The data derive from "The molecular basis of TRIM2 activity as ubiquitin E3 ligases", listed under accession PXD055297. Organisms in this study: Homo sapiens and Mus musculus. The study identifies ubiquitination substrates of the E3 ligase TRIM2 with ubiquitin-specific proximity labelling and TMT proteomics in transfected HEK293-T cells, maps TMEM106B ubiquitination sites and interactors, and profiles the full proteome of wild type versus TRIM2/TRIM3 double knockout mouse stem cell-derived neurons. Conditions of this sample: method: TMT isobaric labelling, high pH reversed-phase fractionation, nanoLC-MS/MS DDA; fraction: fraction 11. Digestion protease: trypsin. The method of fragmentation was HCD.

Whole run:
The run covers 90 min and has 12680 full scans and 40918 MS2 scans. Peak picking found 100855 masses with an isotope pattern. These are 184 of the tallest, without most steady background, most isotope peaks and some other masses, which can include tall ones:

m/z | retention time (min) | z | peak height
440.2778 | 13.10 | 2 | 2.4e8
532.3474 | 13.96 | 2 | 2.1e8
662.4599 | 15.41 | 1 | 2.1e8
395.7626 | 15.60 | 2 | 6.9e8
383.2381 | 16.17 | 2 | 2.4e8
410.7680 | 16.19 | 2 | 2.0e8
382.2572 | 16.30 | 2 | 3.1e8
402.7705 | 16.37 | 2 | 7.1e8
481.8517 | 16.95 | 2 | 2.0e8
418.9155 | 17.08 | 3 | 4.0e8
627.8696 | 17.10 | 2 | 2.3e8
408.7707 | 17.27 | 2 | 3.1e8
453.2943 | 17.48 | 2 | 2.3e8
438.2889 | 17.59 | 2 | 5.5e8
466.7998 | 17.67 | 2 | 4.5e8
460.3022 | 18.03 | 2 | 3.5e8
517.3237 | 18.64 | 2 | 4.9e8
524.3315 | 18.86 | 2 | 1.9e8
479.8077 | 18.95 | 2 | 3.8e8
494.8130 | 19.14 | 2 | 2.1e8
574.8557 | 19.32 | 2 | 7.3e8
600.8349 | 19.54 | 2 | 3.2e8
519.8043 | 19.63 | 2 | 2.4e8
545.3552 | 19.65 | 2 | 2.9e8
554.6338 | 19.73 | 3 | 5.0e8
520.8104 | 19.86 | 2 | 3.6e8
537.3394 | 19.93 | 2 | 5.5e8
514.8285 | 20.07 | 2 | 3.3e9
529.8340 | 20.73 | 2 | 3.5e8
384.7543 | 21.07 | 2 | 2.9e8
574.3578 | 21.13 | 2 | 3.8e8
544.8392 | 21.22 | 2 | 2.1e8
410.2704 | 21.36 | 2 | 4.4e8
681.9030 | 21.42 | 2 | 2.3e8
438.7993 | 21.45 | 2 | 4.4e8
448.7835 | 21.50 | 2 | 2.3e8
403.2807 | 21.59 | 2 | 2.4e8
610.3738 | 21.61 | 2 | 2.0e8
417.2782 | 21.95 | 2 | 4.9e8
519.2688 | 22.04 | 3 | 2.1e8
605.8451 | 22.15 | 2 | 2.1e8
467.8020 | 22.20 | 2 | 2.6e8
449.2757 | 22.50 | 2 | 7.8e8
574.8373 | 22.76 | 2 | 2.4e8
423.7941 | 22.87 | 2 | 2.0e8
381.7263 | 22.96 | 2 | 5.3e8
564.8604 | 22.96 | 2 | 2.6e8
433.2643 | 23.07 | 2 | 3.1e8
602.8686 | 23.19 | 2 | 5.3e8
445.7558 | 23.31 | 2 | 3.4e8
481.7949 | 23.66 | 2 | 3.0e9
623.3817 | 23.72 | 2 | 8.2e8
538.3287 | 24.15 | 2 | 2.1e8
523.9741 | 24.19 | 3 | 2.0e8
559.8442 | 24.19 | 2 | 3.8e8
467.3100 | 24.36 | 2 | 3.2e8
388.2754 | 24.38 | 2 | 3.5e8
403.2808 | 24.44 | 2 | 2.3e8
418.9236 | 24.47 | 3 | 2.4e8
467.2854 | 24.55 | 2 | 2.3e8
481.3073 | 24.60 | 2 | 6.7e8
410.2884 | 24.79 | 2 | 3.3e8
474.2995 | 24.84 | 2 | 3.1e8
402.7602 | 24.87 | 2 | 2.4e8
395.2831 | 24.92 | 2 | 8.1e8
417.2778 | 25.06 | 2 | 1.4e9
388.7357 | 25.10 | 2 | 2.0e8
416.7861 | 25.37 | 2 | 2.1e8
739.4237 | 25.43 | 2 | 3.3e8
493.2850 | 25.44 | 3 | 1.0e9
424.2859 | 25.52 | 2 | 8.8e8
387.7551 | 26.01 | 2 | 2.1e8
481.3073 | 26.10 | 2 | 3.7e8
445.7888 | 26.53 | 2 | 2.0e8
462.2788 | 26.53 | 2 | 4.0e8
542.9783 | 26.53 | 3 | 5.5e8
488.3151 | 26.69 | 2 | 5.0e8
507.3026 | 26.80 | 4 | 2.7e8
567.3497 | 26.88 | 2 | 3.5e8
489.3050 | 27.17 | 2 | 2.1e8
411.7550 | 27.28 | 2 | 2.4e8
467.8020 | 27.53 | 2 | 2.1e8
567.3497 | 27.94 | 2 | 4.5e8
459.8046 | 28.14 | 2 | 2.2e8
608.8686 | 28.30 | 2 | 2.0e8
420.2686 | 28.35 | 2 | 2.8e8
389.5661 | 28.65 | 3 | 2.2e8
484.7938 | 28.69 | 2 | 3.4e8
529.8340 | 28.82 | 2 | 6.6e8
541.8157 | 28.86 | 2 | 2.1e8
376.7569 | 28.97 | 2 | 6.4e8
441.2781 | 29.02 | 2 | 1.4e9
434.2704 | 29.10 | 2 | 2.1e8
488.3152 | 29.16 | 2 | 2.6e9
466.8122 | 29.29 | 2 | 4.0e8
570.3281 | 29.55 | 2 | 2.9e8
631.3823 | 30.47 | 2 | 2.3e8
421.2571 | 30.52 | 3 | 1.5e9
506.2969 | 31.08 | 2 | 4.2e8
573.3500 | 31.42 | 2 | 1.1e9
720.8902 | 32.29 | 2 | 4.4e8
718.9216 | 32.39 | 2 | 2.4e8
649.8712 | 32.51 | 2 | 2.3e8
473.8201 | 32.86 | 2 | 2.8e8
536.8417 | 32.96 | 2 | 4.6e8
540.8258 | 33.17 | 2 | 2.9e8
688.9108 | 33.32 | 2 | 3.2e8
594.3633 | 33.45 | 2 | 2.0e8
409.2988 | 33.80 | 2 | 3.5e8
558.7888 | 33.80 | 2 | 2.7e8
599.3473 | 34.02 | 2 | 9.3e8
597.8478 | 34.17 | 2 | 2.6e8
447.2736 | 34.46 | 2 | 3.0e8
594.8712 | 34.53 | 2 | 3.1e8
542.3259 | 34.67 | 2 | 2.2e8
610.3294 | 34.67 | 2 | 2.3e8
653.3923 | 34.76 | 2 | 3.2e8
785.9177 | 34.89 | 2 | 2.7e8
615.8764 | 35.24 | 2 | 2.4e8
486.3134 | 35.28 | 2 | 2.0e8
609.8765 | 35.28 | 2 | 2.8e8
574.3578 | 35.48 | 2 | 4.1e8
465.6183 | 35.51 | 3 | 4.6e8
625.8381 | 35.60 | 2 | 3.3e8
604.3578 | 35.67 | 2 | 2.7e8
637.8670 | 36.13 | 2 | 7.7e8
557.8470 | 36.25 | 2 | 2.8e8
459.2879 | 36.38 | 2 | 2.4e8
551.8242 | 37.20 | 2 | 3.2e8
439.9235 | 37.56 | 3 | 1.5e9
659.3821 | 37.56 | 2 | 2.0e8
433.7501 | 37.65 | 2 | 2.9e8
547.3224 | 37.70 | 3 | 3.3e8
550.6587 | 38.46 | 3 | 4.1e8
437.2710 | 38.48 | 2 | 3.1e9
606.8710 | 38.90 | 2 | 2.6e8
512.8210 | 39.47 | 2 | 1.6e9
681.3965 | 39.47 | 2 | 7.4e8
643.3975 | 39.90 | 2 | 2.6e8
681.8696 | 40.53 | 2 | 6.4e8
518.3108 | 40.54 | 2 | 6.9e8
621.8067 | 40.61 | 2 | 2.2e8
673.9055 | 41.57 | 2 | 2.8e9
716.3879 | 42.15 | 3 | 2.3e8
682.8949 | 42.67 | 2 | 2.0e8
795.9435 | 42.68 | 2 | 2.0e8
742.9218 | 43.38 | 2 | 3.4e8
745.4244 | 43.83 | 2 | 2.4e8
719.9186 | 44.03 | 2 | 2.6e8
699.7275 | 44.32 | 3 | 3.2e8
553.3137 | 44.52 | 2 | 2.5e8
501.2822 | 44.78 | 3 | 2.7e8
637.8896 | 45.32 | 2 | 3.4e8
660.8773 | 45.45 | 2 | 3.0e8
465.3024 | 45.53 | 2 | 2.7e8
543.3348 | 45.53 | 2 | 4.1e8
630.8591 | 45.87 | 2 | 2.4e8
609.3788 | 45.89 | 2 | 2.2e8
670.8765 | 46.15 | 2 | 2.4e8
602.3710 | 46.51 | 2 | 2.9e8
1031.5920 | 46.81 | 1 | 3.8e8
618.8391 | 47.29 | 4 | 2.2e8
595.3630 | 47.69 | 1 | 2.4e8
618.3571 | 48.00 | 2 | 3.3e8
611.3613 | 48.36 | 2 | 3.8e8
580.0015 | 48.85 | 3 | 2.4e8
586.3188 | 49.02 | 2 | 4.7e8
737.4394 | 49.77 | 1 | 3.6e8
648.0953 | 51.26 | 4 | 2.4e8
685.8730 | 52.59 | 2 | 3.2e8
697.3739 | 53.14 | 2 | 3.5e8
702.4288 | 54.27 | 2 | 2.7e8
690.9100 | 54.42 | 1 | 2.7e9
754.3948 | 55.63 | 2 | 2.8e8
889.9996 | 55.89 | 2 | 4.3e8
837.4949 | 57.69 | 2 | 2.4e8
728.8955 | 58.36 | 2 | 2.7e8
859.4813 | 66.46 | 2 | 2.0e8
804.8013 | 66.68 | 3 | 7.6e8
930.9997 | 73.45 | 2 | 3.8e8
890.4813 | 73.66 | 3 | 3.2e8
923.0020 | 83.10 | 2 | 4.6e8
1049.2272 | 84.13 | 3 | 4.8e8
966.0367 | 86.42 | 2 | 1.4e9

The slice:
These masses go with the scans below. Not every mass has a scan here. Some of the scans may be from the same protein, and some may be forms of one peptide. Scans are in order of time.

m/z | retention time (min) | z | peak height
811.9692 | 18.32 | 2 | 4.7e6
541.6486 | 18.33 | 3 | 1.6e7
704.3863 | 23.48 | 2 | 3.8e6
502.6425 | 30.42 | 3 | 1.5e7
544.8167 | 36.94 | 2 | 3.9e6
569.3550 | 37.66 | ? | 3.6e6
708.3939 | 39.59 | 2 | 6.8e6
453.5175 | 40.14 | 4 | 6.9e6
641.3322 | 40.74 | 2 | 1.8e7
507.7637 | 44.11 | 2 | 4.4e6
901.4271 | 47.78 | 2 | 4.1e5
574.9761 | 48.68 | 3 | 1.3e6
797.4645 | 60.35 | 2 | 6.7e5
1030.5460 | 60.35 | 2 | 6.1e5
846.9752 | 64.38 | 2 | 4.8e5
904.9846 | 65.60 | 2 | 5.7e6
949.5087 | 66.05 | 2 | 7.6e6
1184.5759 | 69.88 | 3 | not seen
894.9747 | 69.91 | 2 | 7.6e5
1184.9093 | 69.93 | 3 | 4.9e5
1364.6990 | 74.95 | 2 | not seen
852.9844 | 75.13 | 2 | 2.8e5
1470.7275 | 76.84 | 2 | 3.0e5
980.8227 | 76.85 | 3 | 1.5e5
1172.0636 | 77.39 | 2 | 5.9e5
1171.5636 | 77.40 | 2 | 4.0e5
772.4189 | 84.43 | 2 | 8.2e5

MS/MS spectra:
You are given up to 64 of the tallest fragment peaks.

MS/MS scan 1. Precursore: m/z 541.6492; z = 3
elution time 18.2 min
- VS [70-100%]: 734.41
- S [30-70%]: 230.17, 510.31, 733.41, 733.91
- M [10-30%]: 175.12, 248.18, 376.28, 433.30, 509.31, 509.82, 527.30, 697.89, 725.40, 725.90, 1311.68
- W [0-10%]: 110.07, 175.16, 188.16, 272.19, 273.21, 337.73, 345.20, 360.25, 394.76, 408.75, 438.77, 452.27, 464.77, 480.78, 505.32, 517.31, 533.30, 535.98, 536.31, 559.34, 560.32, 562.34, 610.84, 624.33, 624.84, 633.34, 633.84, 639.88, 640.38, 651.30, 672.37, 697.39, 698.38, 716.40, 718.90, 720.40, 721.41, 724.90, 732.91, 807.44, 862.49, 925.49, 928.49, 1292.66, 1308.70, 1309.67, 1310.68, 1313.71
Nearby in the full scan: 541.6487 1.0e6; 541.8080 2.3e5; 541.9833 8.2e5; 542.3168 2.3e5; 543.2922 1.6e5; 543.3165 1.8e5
Suggested sequence: [+229.1629]-DK[+229.1629]NSGTGEK[+229.1629], strong
From: Myelin expression factor 2 (Myef2, Q8C854)
Peak annotations:
mz,ion
230.17,tag ion
345.20,b1
376.28,y1
408.75,b3++
452.27,b4++
480.78,b5++
505.32,y2
535.98,prec-NH3+++
562.34,y3
624.33,b8++
639.88,y8++
720.40,y5
807.44,y6

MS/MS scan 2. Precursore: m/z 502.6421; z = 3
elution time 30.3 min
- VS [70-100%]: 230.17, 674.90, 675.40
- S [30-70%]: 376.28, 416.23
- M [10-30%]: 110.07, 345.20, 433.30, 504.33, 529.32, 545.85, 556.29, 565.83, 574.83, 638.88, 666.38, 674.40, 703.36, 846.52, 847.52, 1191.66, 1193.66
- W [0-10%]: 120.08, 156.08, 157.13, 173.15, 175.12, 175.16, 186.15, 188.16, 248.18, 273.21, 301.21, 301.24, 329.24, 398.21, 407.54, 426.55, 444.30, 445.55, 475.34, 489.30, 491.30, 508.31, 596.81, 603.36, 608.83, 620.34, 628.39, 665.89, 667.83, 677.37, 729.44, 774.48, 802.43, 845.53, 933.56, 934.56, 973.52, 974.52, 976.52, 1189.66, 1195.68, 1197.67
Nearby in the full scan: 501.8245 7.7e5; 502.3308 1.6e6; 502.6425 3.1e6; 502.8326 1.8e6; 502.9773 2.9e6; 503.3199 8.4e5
Suggested sequence: [+229.1629]-ADIK[+229.1629]EDK[+229.1629], very strong
From: Myelin expression factor 2 (Myef2, Q8C854)
Peak annotations:
mz,ion
230.17,tag ion
273.21,a1
301.21,b1
376.28,y1
416.23,b2
489.30,y4++
491.30,y2
508.31,b5++
529.32,b3
545.85,y5++
565.83,b6++
603.36,y6++
620.34,y3

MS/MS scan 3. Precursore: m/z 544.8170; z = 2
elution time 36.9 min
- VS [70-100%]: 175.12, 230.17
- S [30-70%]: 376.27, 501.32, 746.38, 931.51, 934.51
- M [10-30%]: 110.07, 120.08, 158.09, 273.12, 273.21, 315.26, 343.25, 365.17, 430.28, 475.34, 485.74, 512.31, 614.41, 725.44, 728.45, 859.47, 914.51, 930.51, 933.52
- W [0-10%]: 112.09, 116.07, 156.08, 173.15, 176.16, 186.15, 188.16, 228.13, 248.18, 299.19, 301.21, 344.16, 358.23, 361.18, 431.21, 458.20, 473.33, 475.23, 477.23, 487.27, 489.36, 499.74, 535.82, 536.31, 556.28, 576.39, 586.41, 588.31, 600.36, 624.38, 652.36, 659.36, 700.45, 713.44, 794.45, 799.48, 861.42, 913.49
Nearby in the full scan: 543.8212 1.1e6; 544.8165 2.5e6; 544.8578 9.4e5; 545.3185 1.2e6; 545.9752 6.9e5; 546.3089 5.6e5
Suggested sequence: [+229.1629]-ISALNADR, very strong
From: Large ribosomal subunit protein mL65 (Mrps30, Q9D0G0)
Peak annotations:
mz,ion
112.09,immonium R-NH3
158.09,y1-NH3
175.12,y1
228.13,LN internal
230.17,tag ion
273.12,y2-NH3
315.26,a1
343.25,b1
344.16,y3-NH3
361.18,y3
430.28,b2
458.20,y4-NH3
473.33,a3
475.23,y4
501.32,b3
535.82,prec-H2O++
586.41,a4
588.31,y5
614.41,b4
700.45,a5
728.45,b5
746.38,y7
799.48,b6
914.51,b7

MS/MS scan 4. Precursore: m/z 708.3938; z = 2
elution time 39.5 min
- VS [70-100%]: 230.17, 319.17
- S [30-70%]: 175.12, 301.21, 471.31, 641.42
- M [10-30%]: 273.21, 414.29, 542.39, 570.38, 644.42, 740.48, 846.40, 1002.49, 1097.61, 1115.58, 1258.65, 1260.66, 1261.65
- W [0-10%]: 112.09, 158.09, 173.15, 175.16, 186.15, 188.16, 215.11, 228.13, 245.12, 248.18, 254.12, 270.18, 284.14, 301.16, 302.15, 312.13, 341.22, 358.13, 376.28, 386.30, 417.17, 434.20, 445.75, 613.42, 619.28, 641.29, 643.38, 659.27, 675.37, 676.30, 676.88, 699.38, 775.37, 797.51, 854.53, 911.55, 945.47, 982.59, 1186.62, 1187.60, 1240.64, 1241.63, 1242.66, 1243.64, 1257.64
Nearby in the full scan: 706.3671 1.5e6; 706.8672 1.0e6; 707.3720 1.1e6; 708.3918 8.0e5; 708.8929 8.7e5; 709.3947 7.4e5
Suggested sequence: [+229.1629]-ALGVAVGGGADGSR, very strong
From: Syntaxin-18 (Stx18, Q8VDS8)
Peak annotations:
mz,ion
112.09,immonium R-NH3
158.09,y1-NH3
175.12,y1
228.13,GVA internal
230.17,tag ion
245.12,y2-NH3
270.18,LGV internal
273.21,a1
301.16,y3-H2O
301.21,b1
302.15,y3-NH3
319.17,y3
341.22,LGVA internal
386.30,a2
414.29,b2
417.17,y4-NH3
434.20,y4
471.31,b3
542.39,a4
570.38,b4
613.42,a5
619.28,y7
641.42,b5
659.27,y8-NH3
676.30,y8
699.38,prec-H2O++
740.48,b6
775.37,y9
797.51,b7
846.40,y10
854.53,b8
911.55,b9
945.47,y11
982.59,b10
1002.49,y12
1097.61,b11
1115.58,y13

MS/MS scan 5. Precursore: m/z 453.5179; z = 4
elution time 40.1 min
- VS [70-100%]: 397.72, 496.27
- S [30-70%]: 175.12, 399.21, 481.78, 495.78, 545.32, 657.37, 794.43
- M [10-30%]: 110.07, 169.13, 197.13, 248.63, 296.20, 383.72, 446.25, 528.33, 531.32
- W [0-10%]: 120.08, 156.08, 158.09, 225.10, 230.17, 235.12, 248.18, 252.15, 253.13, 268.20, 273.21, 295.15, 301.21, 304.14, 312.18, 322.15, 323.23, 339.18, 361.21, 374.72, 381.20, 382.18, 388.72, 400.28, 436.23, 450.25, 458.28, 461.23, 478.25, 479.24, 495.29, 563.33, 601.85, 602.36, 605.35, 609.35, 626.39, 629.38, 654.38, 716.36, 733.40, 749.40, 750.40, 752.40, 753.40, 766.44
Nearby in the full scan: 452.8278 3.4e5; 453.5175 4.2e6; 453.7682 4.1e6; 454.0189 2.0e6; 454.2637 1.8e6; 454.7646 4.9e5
Suggested sequence: [+229.1629]-AVQEHPVVLLPSHR, very strong
From: Dihydroxyacetone phosphate acyltransferase (Gnpat, P98192)
Peak annotations:
mz,ion
110.07,immonium H
158.09,y1-NH3
169.13,PV-CO internal
175.12,y1
197.13,PV internal
225.10,SH internal
230.17,tag ion
235.12,HP internal
248.63,y4++
273.21,a1
295.15,y2-NH3
296.20,PVV internal
301.21,b1
304.14,PSH-H2O internal
312.18,y2
322.15,PSH internal
381.20,y3-H2O
382.18,y3-NH3
388.72,b5-H2O++
397.72,b5++
399.21,y3
400.28,b2
446.25,b6++
478.25,y4-H2O
479.24,y4-NH3
495.78,b7++
496.27,y4
528.33,b3
545.32,b8++
601.85,b9++
602.36,b9++ M+1
609.35,y5
629.38,a4
657.37,b4
766.44,a5
794.43,b5

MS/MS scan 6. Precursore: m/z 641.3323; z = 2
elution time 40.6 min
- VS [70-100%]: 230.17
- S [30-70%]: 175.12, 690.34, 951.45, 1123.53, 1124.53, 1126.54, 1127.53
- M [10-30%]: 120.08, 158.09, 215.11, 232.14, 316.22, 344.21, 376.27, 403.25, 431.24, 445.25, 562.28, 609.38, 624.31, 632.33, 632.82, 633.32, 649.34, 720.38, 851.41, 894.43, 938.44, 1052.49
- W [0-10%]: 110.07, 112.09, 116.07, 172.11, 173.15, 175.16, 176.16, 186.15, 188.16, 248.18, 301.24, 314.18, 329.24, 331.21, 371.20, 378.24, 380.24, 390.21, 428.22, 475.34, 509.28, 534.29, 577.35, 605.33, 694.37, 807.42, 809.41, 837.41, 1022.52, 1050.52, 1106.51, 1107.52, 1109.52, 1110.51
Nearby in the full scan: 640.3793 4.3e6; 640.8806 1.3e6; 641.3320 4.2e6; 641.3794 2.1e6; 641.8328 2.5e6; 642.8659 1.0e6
Suggested sequence: [+229.1629]-NSMAGFGGVGR, very strong
From: Myelin expression factor 2 (Myef2, Q8C854)
Peak annotations:
mz,ion
112.09,immonium R-NH3
120.08,immonium F
158.09,y1-NH3
175.12,y1
215.11,y2-NH3
230.17,tag ion
232.14,y2
314.18,y3-NH3
316.22,a1
344.21,b1
371.20,y4-NH3
403.25,a2
428.22,y5-NH3
431.24,b2
445.25,y5
534.29,a3
562.28,b3
605.33,a4
632.33,prec-H2O++
632.82,prec-NH3++
633.32,b4
649.34,y7
690.34,b5
720.38,y8
809.41,a6
837.41,b6
851.41,y9
894.43,b7
938.44,y10
951.45,b8
1022.52,a9
1050.52,b9

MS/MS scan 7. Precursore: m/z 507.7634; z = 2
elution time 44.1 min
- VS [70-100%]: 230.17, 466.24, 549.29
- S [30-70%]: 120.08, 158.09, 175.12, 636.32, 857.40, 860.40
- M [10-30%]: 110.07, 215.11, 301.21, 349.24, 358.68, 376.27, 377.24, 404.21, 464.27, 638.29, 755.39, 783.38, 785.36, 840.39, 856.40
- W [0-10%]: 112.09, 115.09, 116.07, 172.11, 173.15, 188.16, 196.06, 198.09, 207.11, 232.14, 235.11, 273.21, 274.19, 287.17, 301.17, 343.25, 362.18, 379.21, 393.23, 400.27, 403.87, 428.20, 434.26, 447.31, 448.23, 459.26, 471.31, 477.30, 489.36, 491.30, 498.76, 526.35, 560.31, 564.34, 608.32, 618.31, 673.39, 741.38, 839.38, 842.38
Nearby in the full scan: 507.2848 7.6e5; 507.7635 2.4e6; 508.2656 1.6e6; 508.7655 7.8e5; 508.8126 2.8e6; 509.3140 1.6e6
Suggested sequence: [+229.1629]-FGDSFGR, very strong
From: Myelin expression factor 2 (Myef2, Q8C854)
Peak annotations:
mz,ion
112.09,immonium R-NH3
120.08,immonium F
158.09,y1-NH3
175.12,y1
207.11,SF-CO internal
215.11,y2-NH3
230.17,tag ion
232.14,y2
235.11,SF internal
349.24,a1
362.18,y3-NH3
377.24,b1
379.21,y3
434.26,b2
448.23,y4-H2O
466.24,y4
498.76,prec-H2O++
549.29,b3
608.32,a4
618.31,b4-H2O
636.32,b4
638.29,y6
755.39,a5
783.38,b5

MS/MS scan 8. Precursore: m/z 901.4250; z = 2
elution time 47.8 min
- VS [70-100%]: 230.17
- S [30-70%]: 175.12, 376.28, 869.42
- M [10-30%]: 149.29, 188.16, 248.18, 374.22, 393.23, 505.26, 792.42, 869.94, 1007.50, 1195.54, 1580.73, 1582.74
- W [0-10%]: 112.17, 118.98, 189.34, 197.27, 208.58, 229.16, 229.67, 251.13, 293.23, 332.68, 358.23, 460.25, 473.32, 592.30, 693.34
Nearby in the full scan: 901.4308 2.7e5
Suggested sequence: [+229.1629]-SGMSTVTGGMGM[+15.9949]GLDR, weak / [+229.1629]-SGMSTVTGGM[+15.9949]GMGLDR, weak
Too few site-determining ions to place the modification firmly.
From: Myelin expression factor 2 (Myef2, Q8C854)
Peak annotations (best match):
mz,ion
175.12,y1
230.17,tag ion
374.22,b2
460.25,y4
505.26,b3
592.30,b4
693.34,b5
792.42,b6
869.42,prec-CH4SO++
1007.50,b9
1195.54,b11

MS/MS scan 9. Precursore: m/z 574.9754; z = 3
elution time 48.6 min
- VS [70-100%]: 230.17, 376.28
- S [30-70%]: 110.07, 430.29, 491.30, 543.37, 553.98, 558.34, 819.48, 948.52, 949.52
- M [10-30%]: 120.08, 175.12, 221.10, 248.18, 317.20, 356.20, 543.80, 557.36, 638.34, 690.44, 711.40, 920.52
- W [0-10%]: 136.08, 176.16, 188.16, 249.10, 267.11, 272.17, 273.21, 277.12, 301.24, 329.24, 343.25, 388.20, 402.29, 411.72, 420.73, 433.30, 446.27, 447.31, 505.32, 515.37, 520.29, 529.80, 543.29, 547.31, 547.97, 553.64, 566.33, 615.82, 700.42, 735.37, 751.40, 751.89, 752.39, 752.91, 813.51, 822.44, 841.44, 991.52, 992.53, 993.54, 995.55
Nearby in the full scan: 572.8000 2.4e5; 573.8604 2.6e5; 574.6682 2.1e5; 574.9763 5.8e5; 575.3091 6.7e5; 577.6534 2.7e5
Suggested sequence: [+229.1629]-SIIFEEHM[+15.9949]DK[+229.1629], very strong
From: 3-hydroxyisobutyryl-CoA hydrolase, mitochondrial (Hibch, Q8QZS1)
Peak annotations:
mz,ion
110.07,immonium H
120.08,immonium F
230.17,tag ion
249.10,EH-H2O internal
267.11,EH internal
277.12,FE internal
317.20,b1
356.20,y4-CH4SO++
376.28,y1
388.20,y4++
402.29,a2
430.29,b2
491.30,y2
515.37,a3
543.29,b7++
543.37,b3
553.64,prec-CH4SO+++
638.34,y3
690.44,b4
711.40,y4-CH4SO
819.48,b5
920.52,a6
948.52,b6
949.52,b6 M+1

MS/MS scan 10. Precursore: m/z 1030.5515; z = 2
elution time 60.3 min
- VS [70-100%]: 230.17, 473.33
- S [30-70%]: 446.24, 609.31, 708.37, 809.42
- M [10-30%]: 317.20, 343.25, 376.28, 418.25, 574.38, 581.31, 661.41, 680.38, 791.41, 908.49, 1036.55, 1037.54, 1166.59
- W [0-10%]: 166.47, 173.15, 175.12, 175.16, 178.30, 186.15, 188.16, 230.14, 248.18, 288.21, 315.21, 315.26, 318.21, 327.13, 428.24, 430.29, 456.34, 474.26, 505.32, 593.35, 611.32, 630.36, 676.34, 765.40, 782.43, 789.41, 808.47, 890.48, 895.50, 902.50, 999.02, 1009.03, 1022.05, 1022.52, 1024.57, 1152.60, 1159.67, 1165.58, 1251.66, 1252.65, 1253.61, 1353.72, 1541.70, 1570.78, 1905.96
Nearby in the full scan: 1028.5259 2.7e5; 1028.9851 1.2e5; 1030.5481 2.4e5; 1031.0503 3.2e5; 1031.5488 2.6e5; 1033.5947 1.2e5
Suggested sequence: [+229.1629]-SEYVTVQESFSTPK[+229.1629], very strong
From: Platelet endothelial cell adhesion molecule (Pecam1, Q08481)
Peak annotations:
mz,ion
230.17,tag ion
317.20,b1
376.28,y1
418.25,a2
428.24,b2-H2O
446.24,b2
473.33,y2
574.38,y3
581.31,a3
609.31,b3
661.41,y4
680.38,a4
708.37,b4
791.41,b5-H2O
808.47,y5
809.42,b5
890.48,b6-H2O
895.50,y6
908.49,b6
1022.05,prec-NH3++
1036.55,b7
1037.54,b7 M+1
1152.60,y8
1165.58,b8
1166.59,b8 M+1
1251.66,y9

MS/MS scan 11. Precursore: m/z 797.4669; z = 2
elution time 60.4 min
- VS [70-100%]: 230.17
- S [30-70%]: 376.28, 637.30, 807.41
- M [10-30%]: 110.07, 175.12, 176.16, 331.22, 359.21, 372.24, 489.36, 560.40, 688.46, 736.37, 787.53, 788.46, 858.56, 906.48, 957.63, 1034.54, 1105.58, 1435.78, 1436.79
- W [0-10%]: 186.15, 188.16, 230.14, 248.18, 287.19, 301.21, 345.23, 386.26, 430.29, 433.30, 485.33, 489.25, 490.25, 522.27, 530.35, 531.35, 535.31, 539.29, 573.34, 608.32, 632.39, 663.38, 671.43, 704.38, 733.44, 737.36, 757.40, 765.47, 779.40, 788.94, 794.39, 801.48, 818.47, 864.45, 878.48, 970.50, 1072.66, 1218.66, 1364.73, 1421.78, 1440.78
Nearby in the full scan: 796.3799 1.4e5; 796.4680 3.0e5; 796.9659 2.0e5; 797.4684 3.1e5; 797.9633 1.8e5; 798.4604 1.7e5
Suggested sequence: [+229.1629]-EYDVAVQAIK[+229.1629], very strong
From: Cohesin subunit SA-2 (Stag2, O35638)
Peak annotations:
mz,ion
230.17,tag ion
331.22,a1
359.21,b1
376.28,y1
489.36,y2
522.27,b2
560.40,y3
637.30,b3
671.43,y4-NH3
688.46,y4
736.37,b4
787.53,y5
788.46,prec-H2O++
788.94,prec-NH3++
807.41,b5
858.56,y6
906.48,b6
957.63,y7
1034.54,b7
1072.66,y8
1105.58,b8
1218.66,b9

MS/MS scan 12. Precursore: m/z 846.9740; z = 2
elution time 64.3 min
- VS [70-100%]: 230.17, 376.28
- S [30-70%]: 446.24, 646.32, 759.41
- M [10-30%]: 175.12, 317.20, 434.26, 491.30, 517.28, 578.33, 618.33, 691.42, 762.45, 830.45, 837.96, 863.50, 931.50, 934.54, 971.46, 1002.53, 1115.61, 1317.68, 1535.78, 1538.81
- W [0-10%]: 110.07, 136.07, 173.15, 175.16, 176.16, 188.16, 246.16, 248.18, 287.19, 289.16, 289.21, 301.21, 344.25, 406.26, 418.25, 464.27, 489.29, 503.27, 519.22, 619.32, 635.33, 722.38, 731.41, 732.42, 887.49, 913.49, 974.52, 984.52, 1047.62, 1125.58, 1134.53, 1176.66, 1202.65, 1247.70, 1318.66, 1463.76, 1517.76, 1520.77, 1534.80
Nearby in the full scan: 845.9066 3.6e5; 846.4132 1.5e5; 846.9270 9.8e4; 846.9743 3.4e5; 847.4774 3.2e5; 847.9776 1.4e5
Suggested sequence: [+229.1629]-SEAELATALSDK[+229.1629], very strong
From: Lamin-B2 (Lmnb2, P21619)
Peak annotations:
mz,ion
230.17,tag ion
289.21,a1
317.20,b1
376.28,y1
418.25,a2
446.24,b2
489.29,a3
491.30,y2
517.28,b3
578.33,y3
618.33,a4
646.32,b4
691.42,y4
731.41,a5
759.41,b5
762.45,y5
830.45,b6
837.96,prec-H2O++
863.50,y6
913.49,b7-H2O
931.50,b7
934.54,y7
984.52,b8-H2O
1002.53,b8
1047.62,y8
1115.61,b9
1176.66,y9
1202.65,b10
1247.70,y10
1317.68,b11

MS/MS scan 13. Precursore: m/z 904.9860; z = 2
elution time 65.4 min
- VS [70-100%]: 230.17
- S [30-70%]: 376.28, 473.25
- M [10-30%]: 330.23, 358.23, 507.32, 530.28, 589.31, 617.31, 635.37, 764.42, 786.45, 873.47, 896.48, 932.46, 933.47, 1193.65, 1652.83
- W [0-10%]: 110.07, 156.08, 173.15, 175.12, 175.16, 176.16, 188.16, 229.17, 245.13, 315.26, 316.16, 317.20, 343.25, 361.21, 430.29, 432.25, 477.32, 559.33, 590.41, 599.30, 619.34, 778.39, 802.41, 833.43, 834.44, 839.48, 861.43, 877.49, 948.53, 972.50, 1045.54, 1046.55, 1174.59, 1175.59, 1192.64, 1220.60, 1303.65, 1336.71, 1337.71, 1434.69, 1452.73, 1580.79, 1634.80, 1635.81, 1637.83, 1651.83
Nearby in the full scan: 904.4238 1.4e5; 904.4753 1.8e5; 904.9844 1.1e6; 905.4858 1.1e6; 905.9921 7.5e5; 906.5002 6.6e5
Suggested sequence: [+229.1629]-QDGSPFAIEQMK[+229.1629], very strong
From: 3-hydroxyisobutyryl-CoA hydrolase, mitochondrial (Hibch, Q8QZS1)
Peak annotations:
mz,ion
230.17,tag ion
316.16,PFA internal
330.23,a1
358.23,b1
376.28,y1
473.25,b2
507.32,y2
530.28,b3
589.31,a4
599.30,b4-H2O
617.31,b4
635.37,y3
764.42,y4
833.43,a6
861.43,b6
896.48,prec-NH3++
932.46,b7
948.53,y6
1045.54,b8
1174.59,b9
1175.59,b9 M+1
1336.71,y10

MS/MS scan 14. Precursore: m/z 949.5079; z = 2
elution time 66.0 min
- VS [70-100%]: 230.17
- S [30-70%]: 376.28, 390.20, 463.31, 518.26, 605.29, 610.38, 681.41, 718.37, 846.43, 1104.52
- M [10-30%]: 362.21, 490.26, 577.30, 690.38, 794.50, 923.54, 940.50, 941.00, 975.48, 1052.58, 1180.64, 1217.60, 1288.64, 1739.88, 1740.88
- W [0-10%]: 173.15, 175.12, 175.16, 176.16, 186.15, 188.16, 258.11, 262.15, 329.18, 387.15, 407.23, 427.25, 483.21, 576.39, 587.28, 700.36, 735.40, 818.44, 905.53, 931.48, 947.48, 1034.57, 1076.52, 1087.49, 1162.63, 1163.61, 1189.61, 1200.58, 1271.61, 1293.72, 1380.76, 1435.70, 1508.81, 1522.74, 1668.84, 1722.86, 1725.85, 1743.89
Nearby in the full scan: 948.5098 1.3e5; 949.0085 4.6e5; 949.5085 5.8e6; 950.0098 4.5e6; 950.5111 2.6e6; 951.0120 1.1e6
Suggested sequence: [+229.1629]-C[+57.0215]QSLQEELAFSK[+229.1629], very strong
From: Lamin-B2 (Lmnb2, P21619)
Peak annotations:
mz,ion
230.17,tag ion
258.11,QE internal
329.18,QSL internal
362.21,a1
376.28,y1
387.15,QEE internal
390.20,b1
463.31,y2
490.26,a2
518.26,b2
577.30,a3
587.28,b3-H2O
605.29,b3
610.38,y3
681.41,y4
690.38,a4
700.36,b4-H2O
718.37,b4
794.50,y5
818.44,a5
846.43,b5
905.53,y6-H2O
923.54,y6
940.50,prec-H2O++
941.00,prec-NH3++
947.48,a6
975.48,b6
1034.57,y7-H2O
1052.58,y7
1076.52,a7
1087.49,b7-NH3
1104.52,b7
1162.63,y8-H2O
1163.61,y8-NH3
1180.64,y8
1189.61,a8
1200.58,b8-NH3
1217.60,b8
1271.61,b9-NH3
1288.64,b9
1293.72,y9
1380.76,y10
1435.70,b10
1508.81,y11
1522.74,b11

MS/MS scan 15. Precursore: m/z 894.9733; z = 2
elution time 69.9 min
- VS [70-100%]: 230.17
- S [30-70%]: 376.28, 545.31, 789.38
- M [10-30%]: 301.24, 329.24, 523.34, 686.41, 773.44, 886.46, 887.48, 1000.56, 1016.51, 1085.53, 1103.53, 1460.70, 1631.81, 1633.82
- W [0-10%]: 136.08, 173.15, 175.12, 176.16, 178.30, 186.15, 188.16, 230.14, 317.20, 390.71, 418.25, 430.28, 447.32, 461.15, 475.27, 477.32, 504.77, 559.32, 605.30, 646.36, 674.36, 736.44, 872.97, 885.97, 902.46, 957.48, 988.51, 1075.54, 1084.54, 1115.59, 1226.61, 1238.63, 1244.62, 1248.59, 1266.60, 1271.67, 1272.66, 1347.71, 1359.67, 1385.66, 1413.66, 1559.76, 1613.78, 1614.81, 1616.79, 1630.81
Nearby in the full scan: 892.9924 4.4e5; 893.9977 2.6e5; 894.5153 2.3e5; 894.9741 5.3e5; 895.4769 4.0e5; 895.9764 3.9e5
Suggested sequence: [+229.1629]-VTDEDLNSYFK[+229.1629], very strong
From: 3-hydroxyisobutyryl-CoA hydrolase, mitochondrial (Hibch, Q8QZS1)
Peak annotations:
mz,ion
136.08,immonium Y
230.17,tag ion
301.24,a1
329.24,b1
376.28,y1
430.28,b2
461.15,TDED internal
523.34,y2
545.31,b3
646.36,a4
674.36,b4
686.41,y3
773.44,y4
789.38,b5
885.97,prec-H2O++
886.46,prec-NH3++
887.48,y5
902.46,b6
988.51,a7
1000.56,y6
1016.51,b7
1075.54,a8
1085.53,b8-H2O
1103.53,b8
1115.59,y7
1226.61,y8-H2O
1244.62,y8
1248.59,b9-H2O
1266.60,b9
1359.67,y9
1385.66,a10
1413.66,b10
1460.70,y10

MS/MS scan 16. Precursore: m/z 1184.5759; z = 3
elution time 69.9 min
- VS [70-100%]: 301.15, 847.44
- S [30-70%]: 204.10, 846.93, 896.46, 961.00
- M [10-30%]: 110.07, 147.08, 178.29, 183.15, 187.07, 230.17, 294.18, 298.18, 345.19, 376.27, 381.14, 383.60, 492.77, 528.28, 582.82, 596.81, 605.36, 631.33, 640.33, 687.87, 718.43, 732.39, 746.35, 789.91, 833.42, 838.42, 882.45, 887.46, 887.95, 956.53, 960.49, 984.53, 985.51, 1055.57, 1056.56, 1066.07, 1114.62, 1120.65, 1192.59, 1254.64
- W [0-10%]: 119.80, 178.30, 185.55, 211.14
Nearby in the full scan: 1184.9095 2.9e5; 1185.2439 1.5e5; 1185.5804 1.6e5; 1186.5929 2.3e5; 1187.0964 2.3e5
Suggested sequence: [+229.1629]-DLFLEHAHSLADNVQPISTETTATNSDNPGQ, very strong
From: CCAAT/enhancer-binding protein gamma (Cebpg, P53568)
Peak annotations:
mz,ion
110.07,immonium H
147.08,y1
183.15,PI-CO internal
187.07,y2-NH3
204.10,y2
211.14,PI internal
230.17,tag ion
298.18,PIS internal
301.15,y3
345.19,b1
492.77,b6++
596.81,b8++
605.36,b3
631.33,b9-H2O++
640.33,b9++
687.87,b10-H2O++
718.43,b4
732.39,b11++
789.91,b12++
838.42,b13-NH3++
846.93,b13++
887.46,b14-H2O++
887.95,b14-NH3++
896.46,b14++
960.49,b15++
961.00,b15++ M+1
984.53,b6
1055.57,b7
1056.56,b17-H2O++

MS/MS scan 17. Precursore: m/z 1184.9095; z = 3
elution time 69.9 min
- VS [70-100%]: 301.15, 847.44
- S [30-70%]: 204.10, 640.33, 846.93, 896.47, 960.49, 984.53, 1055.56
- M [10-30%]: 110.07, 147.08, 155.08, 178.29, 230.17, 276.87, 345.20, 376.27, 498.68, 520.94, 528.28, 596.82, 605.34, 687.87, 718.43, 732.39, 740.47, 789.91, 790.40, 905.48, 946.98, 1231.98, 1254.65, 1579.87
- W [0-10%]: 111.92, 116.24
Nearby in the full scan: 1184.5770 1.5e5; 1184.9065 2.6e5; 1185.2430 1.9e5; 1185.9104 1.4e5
Suggested sequence: [+229.1629]-DLFLEHAHSLADNVQPISTETTATNSDNPGQ with an M+1 precursor, strong
From: CCAAT/enhancer-binding protein gamma (Cebpg, P53568)
Peak annotations:
mz,ion
110.07,immonium H
147.08,y1
155.08,PG internal
204.10,y2
230.17,tag ion
301.15,y3
345.20,b1
528.28,b7++
596.82,b8++
605.34,b3
640.33,b9++
687.87,b10-H2O++
718.43,b4
732.39,b11++
789.91,b12++
846.93,b13++
896.47,b14++
960.49,b15++
984.53,b6
1055.56,b7

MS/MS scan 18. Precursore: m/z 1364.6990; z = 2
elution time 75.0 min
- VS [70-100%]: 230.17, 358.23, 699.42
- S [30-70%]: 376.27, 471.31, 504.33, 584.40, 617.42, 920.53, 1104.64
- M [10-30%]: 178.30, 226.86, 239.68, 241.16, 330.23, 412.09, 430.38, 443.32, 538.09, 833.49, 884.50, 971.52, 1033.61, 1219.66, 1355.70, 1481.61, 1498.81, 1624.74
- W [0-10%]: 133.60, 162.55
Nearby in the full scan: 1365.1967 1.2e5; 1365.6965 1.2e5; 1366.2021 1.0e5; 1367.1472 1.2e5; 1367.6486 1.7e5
Suggested sequence: [+229.1629]-QLLDQGSSQC[+57.0215]YDALSSELQK[+229.1629], very strong
From: Dihydroxyacetone phosphate acyltransferase (Gnpat, P98192)
Peak annotations:
mz,ion
230.17,tag ion
330.23,a1
358.23,b1
376.27,y1
443.32,a2
471.31,b2
504.33,y2
584.40,b3
617.42,y3
699.42,b4
833.49,y5
884.50,b6
920.53,y6
971.52,b7
1033.61,y7
1104.64,y8
1219.66,y9
1355.70,prec-H2O++
1624.74,b12

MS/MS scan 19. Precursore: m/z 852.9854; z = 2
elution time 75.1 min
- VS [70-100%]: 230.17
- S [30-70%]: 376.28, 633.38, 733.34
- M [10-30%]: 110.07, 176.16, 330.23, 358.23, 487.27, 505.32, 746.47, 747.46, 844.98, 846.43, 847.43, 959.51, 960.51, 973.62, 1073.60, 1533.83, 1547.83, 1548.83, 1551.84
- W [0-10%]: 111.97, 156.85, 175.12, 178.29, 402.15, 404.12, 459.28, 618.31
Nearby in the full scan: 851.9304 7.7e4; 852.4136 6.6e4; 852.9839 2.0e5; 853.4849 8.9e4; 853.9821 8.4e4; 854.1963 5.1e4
Suggested sequence: [+229.1629]-QEMDLLLQEK[+229.1629], very strong
From: Zinc finger C4H2 domain-containing protein (Zc4h2, Q68FG0)
Peak annotations:
mz,ion
230.17,tag ion
330.23,a1
358.23,b1
376.28,y1
459.28,a2
487.27,b2
505.32,y2
618.31,b3
633.38,y3
733.34,b4
746.47,y4
846.43,b5
959.51,b6
960.51,b6 M+1

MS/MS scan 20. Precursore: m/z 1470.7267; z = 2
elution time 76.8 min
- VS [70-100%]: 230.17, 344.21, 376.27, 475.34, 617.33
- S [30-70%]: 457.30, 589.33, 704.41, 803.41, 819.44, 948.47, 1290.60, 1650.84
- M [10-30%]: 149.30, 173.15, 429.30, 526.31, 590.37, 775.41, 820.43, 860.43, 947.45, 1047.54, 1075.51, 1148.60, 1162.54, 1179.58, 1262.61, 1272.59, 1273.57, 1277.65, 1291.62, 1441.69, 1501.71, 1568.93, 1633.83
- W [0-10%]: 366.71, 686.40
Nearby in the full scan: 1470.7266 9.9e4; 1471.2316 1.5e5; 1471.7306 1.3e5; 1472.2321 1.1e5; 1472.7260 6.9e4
Suggested sequence: [+229.1629]-NLC[+57.0215]WGSQSQPLYETVEDNDVK[+229.1629], very strong
From: Large ribosomal subunit protein mL65 (Mrps30, Q9D0G0)
Peak annotations:
mz,ion
230.17,tag ion
344.21,b1
376.27,y1
429.30,a2
457.30,b2
475.34,y2
589.33,a3
590.37,y3
617.33,b3
686.40,y4-H2O
704.41,y4
775.41,a4
803.41,b4
819.44,y5
860.43,b5
947.45,b6
948.47,y6
1047.54,y7
1075.51,b7
1148.60,y8
1162.54,b8
1262.61,a9
1272.59,b9-H2O
1273.57,b9-NH3
1277.65,y9
1290.60,b9
1633.83,y12-NH3
1650.84,y12

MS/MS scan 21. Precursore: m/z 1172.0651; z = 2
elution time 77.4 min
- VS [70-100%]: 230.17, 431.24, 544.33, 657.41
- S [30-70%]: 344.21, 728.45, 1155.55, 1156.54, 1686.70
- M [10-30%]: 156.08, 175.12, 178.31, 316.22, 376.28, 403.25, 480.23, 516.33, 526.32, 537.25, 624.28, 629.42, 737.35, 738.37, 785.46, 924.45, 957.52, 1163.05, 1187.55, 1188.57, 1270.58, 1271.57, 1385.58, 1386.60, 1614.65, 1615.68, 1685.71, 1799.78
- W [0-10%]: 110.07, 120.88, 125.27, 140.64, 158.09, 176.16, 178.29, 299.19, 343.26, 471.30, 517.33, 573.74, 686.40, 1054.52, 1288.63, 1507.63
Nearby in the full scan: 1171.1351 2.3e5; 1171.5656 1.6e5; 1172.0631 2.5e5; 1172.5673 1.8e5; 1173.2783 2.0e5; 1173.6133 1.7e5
Suggested sequence: [+229.1629]-NSLLAGGDDDTMSVISGMSSR with an M+1 precursor, very strong
From: Cohesin subunit SA-2 (Stag2, O35638)
Peak annotations:
mz,ion
158.09,y1-NH3
175.12,y1
230.17,tag ion
316.22,a1
344.21,b1
403.25,a2
431.24,b2
480.23,y4
516.33,a3
526.32,b3-H2O
537.25,y5
544.33,b3
624.28,y6
629.42,a4
657.41,b4
728.45,b5
737.35,y7
785.46,b6
957.52,b8
1155.55,y11
1156.54,y11 M+1
1163.05,prec-NH3++
1270.58,y12
1288.63,b11
1614.65,y16
1685.71,y17
1686.70,y17 M+1

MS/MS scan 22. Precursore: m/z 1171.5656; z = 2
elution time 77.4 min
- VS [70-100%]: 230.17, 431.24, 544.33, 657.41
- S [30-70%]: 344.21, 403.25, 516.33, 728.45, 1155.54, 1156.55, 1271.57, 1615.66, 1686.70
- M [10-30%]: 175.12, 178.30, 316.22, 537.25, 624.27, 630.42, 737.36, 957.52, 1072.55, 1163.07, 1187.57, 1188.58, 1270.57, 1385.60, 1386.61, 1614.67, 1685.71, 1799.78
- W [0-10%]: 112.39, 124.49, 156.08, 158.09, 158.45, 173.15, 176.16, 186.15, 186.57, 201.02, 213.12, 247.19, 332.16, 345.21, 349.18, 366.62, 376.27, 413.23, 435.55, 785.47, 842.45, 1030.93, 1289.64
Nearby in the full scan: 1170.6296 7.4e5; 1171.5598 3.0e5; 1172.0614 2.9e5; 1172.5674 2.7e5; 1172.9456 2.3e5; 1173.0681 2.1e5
Suggested sequence: [+229.1629]-NSLLAGGDDDTMSVISGMSSR, very strong
From: Cohesin subunit SA-2 (Stag2, O35638)
Peak annotations:
mz,ion
158.09,y1-NH3
175.12,y1
230.17,tag ion
316.22,a1
332.16,y3-NH3
344.21,b1
349.18,y3
403.25,a2
413.23,b2-H2O
431.24,b2
516.33,a3
537.25,y5
544.33,b3
624.27,y6
657.41,b4
728.45,b5
737.36,y7
785.47,b6
957.52,b8
1072.55,b9
1155.54,y11
1156.55,y11 M+1
1187.57,b10
1188.58,b10 M+1
1270.57,y12
1271.57,y12 M+1
1385.60,y13
1386.61,y13 M+1
1614.67,y16
1685.71,y17

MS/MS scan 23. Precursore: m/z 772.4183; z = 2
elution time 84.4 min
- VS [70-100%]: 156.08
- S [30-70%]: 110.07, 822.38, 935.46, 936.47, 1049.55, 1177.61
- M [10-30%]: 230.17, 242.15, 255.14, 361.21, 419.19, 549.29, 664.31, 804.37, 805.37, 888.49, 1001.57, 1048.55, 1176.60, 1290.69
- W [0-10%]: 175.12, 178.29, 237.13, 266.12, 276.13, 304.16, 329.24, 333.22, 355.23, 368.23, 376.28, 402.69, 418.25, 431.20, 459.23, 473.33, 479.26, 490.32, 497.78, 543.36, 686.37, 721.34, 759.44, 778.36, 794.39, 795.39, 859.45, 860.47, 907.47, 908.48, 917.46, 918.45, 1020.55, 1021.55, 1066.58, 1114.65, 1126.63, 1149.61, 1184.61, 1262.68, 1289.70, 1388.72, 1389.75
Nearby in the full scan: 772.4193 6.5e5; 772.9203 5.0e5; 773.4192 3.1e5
Suggested sequence: [+229.1629]-GFDDGTLLQIVH, very strong
From: Large ribosomal subunit protein mL65 (Mrps30, Q9D0G0)
Peak annotations:
mz,ion
110.07,immonium H
156.08,y1
230.17,tag ion
237.13,y2-H2O
242.15,LQ internal
255.14,y2
355.23,LLQ internal
368.23,y3
479.26,y4-NH3
549.29,b3
664.31,b4
721.34,b5
794.39,a6
804.37,b6-H2O
822.38,b6
907.47,a7
917.46,b7-H2O
918.45,b7-H2O M+1
935.46,b7
1048.55,b8
1176.60,b9
1289.70,b10

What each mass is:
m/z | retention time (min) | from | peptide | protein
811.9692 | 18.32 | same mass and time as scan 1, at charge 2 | [+229.1629]-DK[+229.1629]NSGTGEK[+229.1629] | Myef2
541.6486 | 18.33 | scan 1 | [+229.1629]-DK[+229.1629]NSGTGEK[+229.1629] | Myef2
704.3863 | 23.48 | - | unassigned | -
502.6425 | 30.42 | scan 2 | [+229.1629]-ADIK[+229.1629]EDK[+229.1629] | Myef2
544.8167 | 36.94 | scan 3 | [+229.1629]-ISALNADR | Mrps30
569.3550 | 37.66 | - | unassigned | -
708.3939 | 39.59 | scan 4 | [+229.1629]-ALGVAVGGGADGSR | Stx18
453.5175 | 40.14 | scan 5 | [+229.1629]-AVQEHPVVLLPSHR | Gnpat
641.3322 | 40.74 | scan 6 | [+229.1629]-NSMAGFGGVGR | Myef2
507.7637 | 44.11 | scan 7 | [+229.1629]-FGDSFGR | Myef2
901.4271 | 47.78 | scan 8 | [+229.1629]-SGMSTVTGGMGM[+15.9949]GLDR (site uncertain) | Myef2
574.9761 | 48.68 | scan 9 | [+229.1629]-SIIFEEHM[+15.9949]DK[+229.1629] | Hibch
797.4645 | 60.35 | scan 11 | [+229.1629]-EYDVAVQAIK[+229.1629] | Stag2
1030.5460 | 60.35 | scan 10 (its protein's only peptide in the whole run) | [+229.1629]-SEYVTVQESFSTPK[+229.1629] | Pecam1 (rests on one peptide)
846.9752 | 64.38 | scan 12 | [+229.1629]-SEAELATALSDK[+229.1629] | Lmnb2
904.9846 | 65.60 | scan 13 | [+229.1629]-QDGSPFAIEQMK[+229.1629] | Hibch
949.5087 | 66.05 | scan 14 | [+229.1629]-C[+57.0215]QSLQEELAFSK[+229.1629] | Lmnb2
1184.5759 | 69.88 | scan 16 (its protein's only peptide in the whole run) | [+229.1629]-DLFLEHAHSLADNVQPISTETTATNSDNPGQ | Cebpg (rests on one peptide)
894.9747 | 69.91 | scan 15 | [+229.1629]-VTDEDLNSYFK[+229.1629] | Hibch
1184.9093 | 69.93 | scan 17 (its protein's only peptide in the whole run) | [+229.1629]-DLFLEHAHSLADNVQPISTETTATNSDNPGQ with an M+1 precursor | Cebpg (rests on one peptide)
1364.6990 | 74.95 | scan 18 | [+229.1629]-QLLDQGSSQC[+57.0215]YDALSSELQK[+229.1629] | Gnpat
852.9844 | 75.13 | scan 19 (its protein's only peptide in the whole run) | [+229.1629]-QEMDLLLQEK[+229.1629] | Zc4h2 (rests on one peptide)
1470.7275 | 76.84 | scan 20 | [+229.1629]-NLC[+57.0215]WGSQSQPLYETVEDNDVK[+229.1629] | Mrps30
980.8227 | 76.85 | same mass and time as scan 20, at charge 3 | [+229.1629]-NLC[+57.0215]WGSQSQPLYETVEDNDVK[+229.1629] | Mrps30
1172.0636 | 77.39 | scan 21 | [+229.1629]-NSLLAGGDDDTMSVISGMSSR with an M+1 precursor | Stag2
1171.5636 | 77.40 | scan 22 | [+229.1629]-NSLLAGGDDDTMSVISGMSSR | Stag2
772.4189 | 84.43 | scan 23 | [+229.1629]-GFDDGTLLQIVH | Mrps30

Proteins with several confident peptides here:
- Scans 1, 2, 6, 7 and 8: 5 peptides of Myelin expression factor 2 (Myef2, Q8C854). These scans cover residues 77-85, 253-259, 381-391, 419-425 and 455-470 of its 591 residues.
- Scans 3, 20 and 23: 3 peptides of Large ribosomal subunit protein mL65 (Mrps30, Q9D0G0). These scans cover residues 97-104 and 385-417 of its 442 residues.
- Scans 5 and 18: 2 peptides of Dihydroxyacetone phosphate acyltransferase (Gnpat, P98192). These scans cover residues 149-162 and 608-627 of its 678 residues.
- Scans 9, 13 and 15: 3 peptides of 3-hydroxyisobutyryl-CoA hydrolase, mitochondrial (Hibch, Q8QZS1). These scans cover residues 257-266, 285-296 and 366-376 of its 385 residues.
- Scans 11, 21 and 22: 2 peptides of Cohesin subunit SA-2 (Stag2, O35638). These scans cover residues 383-392 and 1046-1066 of its 1231 residues.
- Scans 12 and 14: 2 peptides of Lamin-B2 (Lmnb2, P21619). These scans cover residues 137-148 and 190-201 of its 596 residues.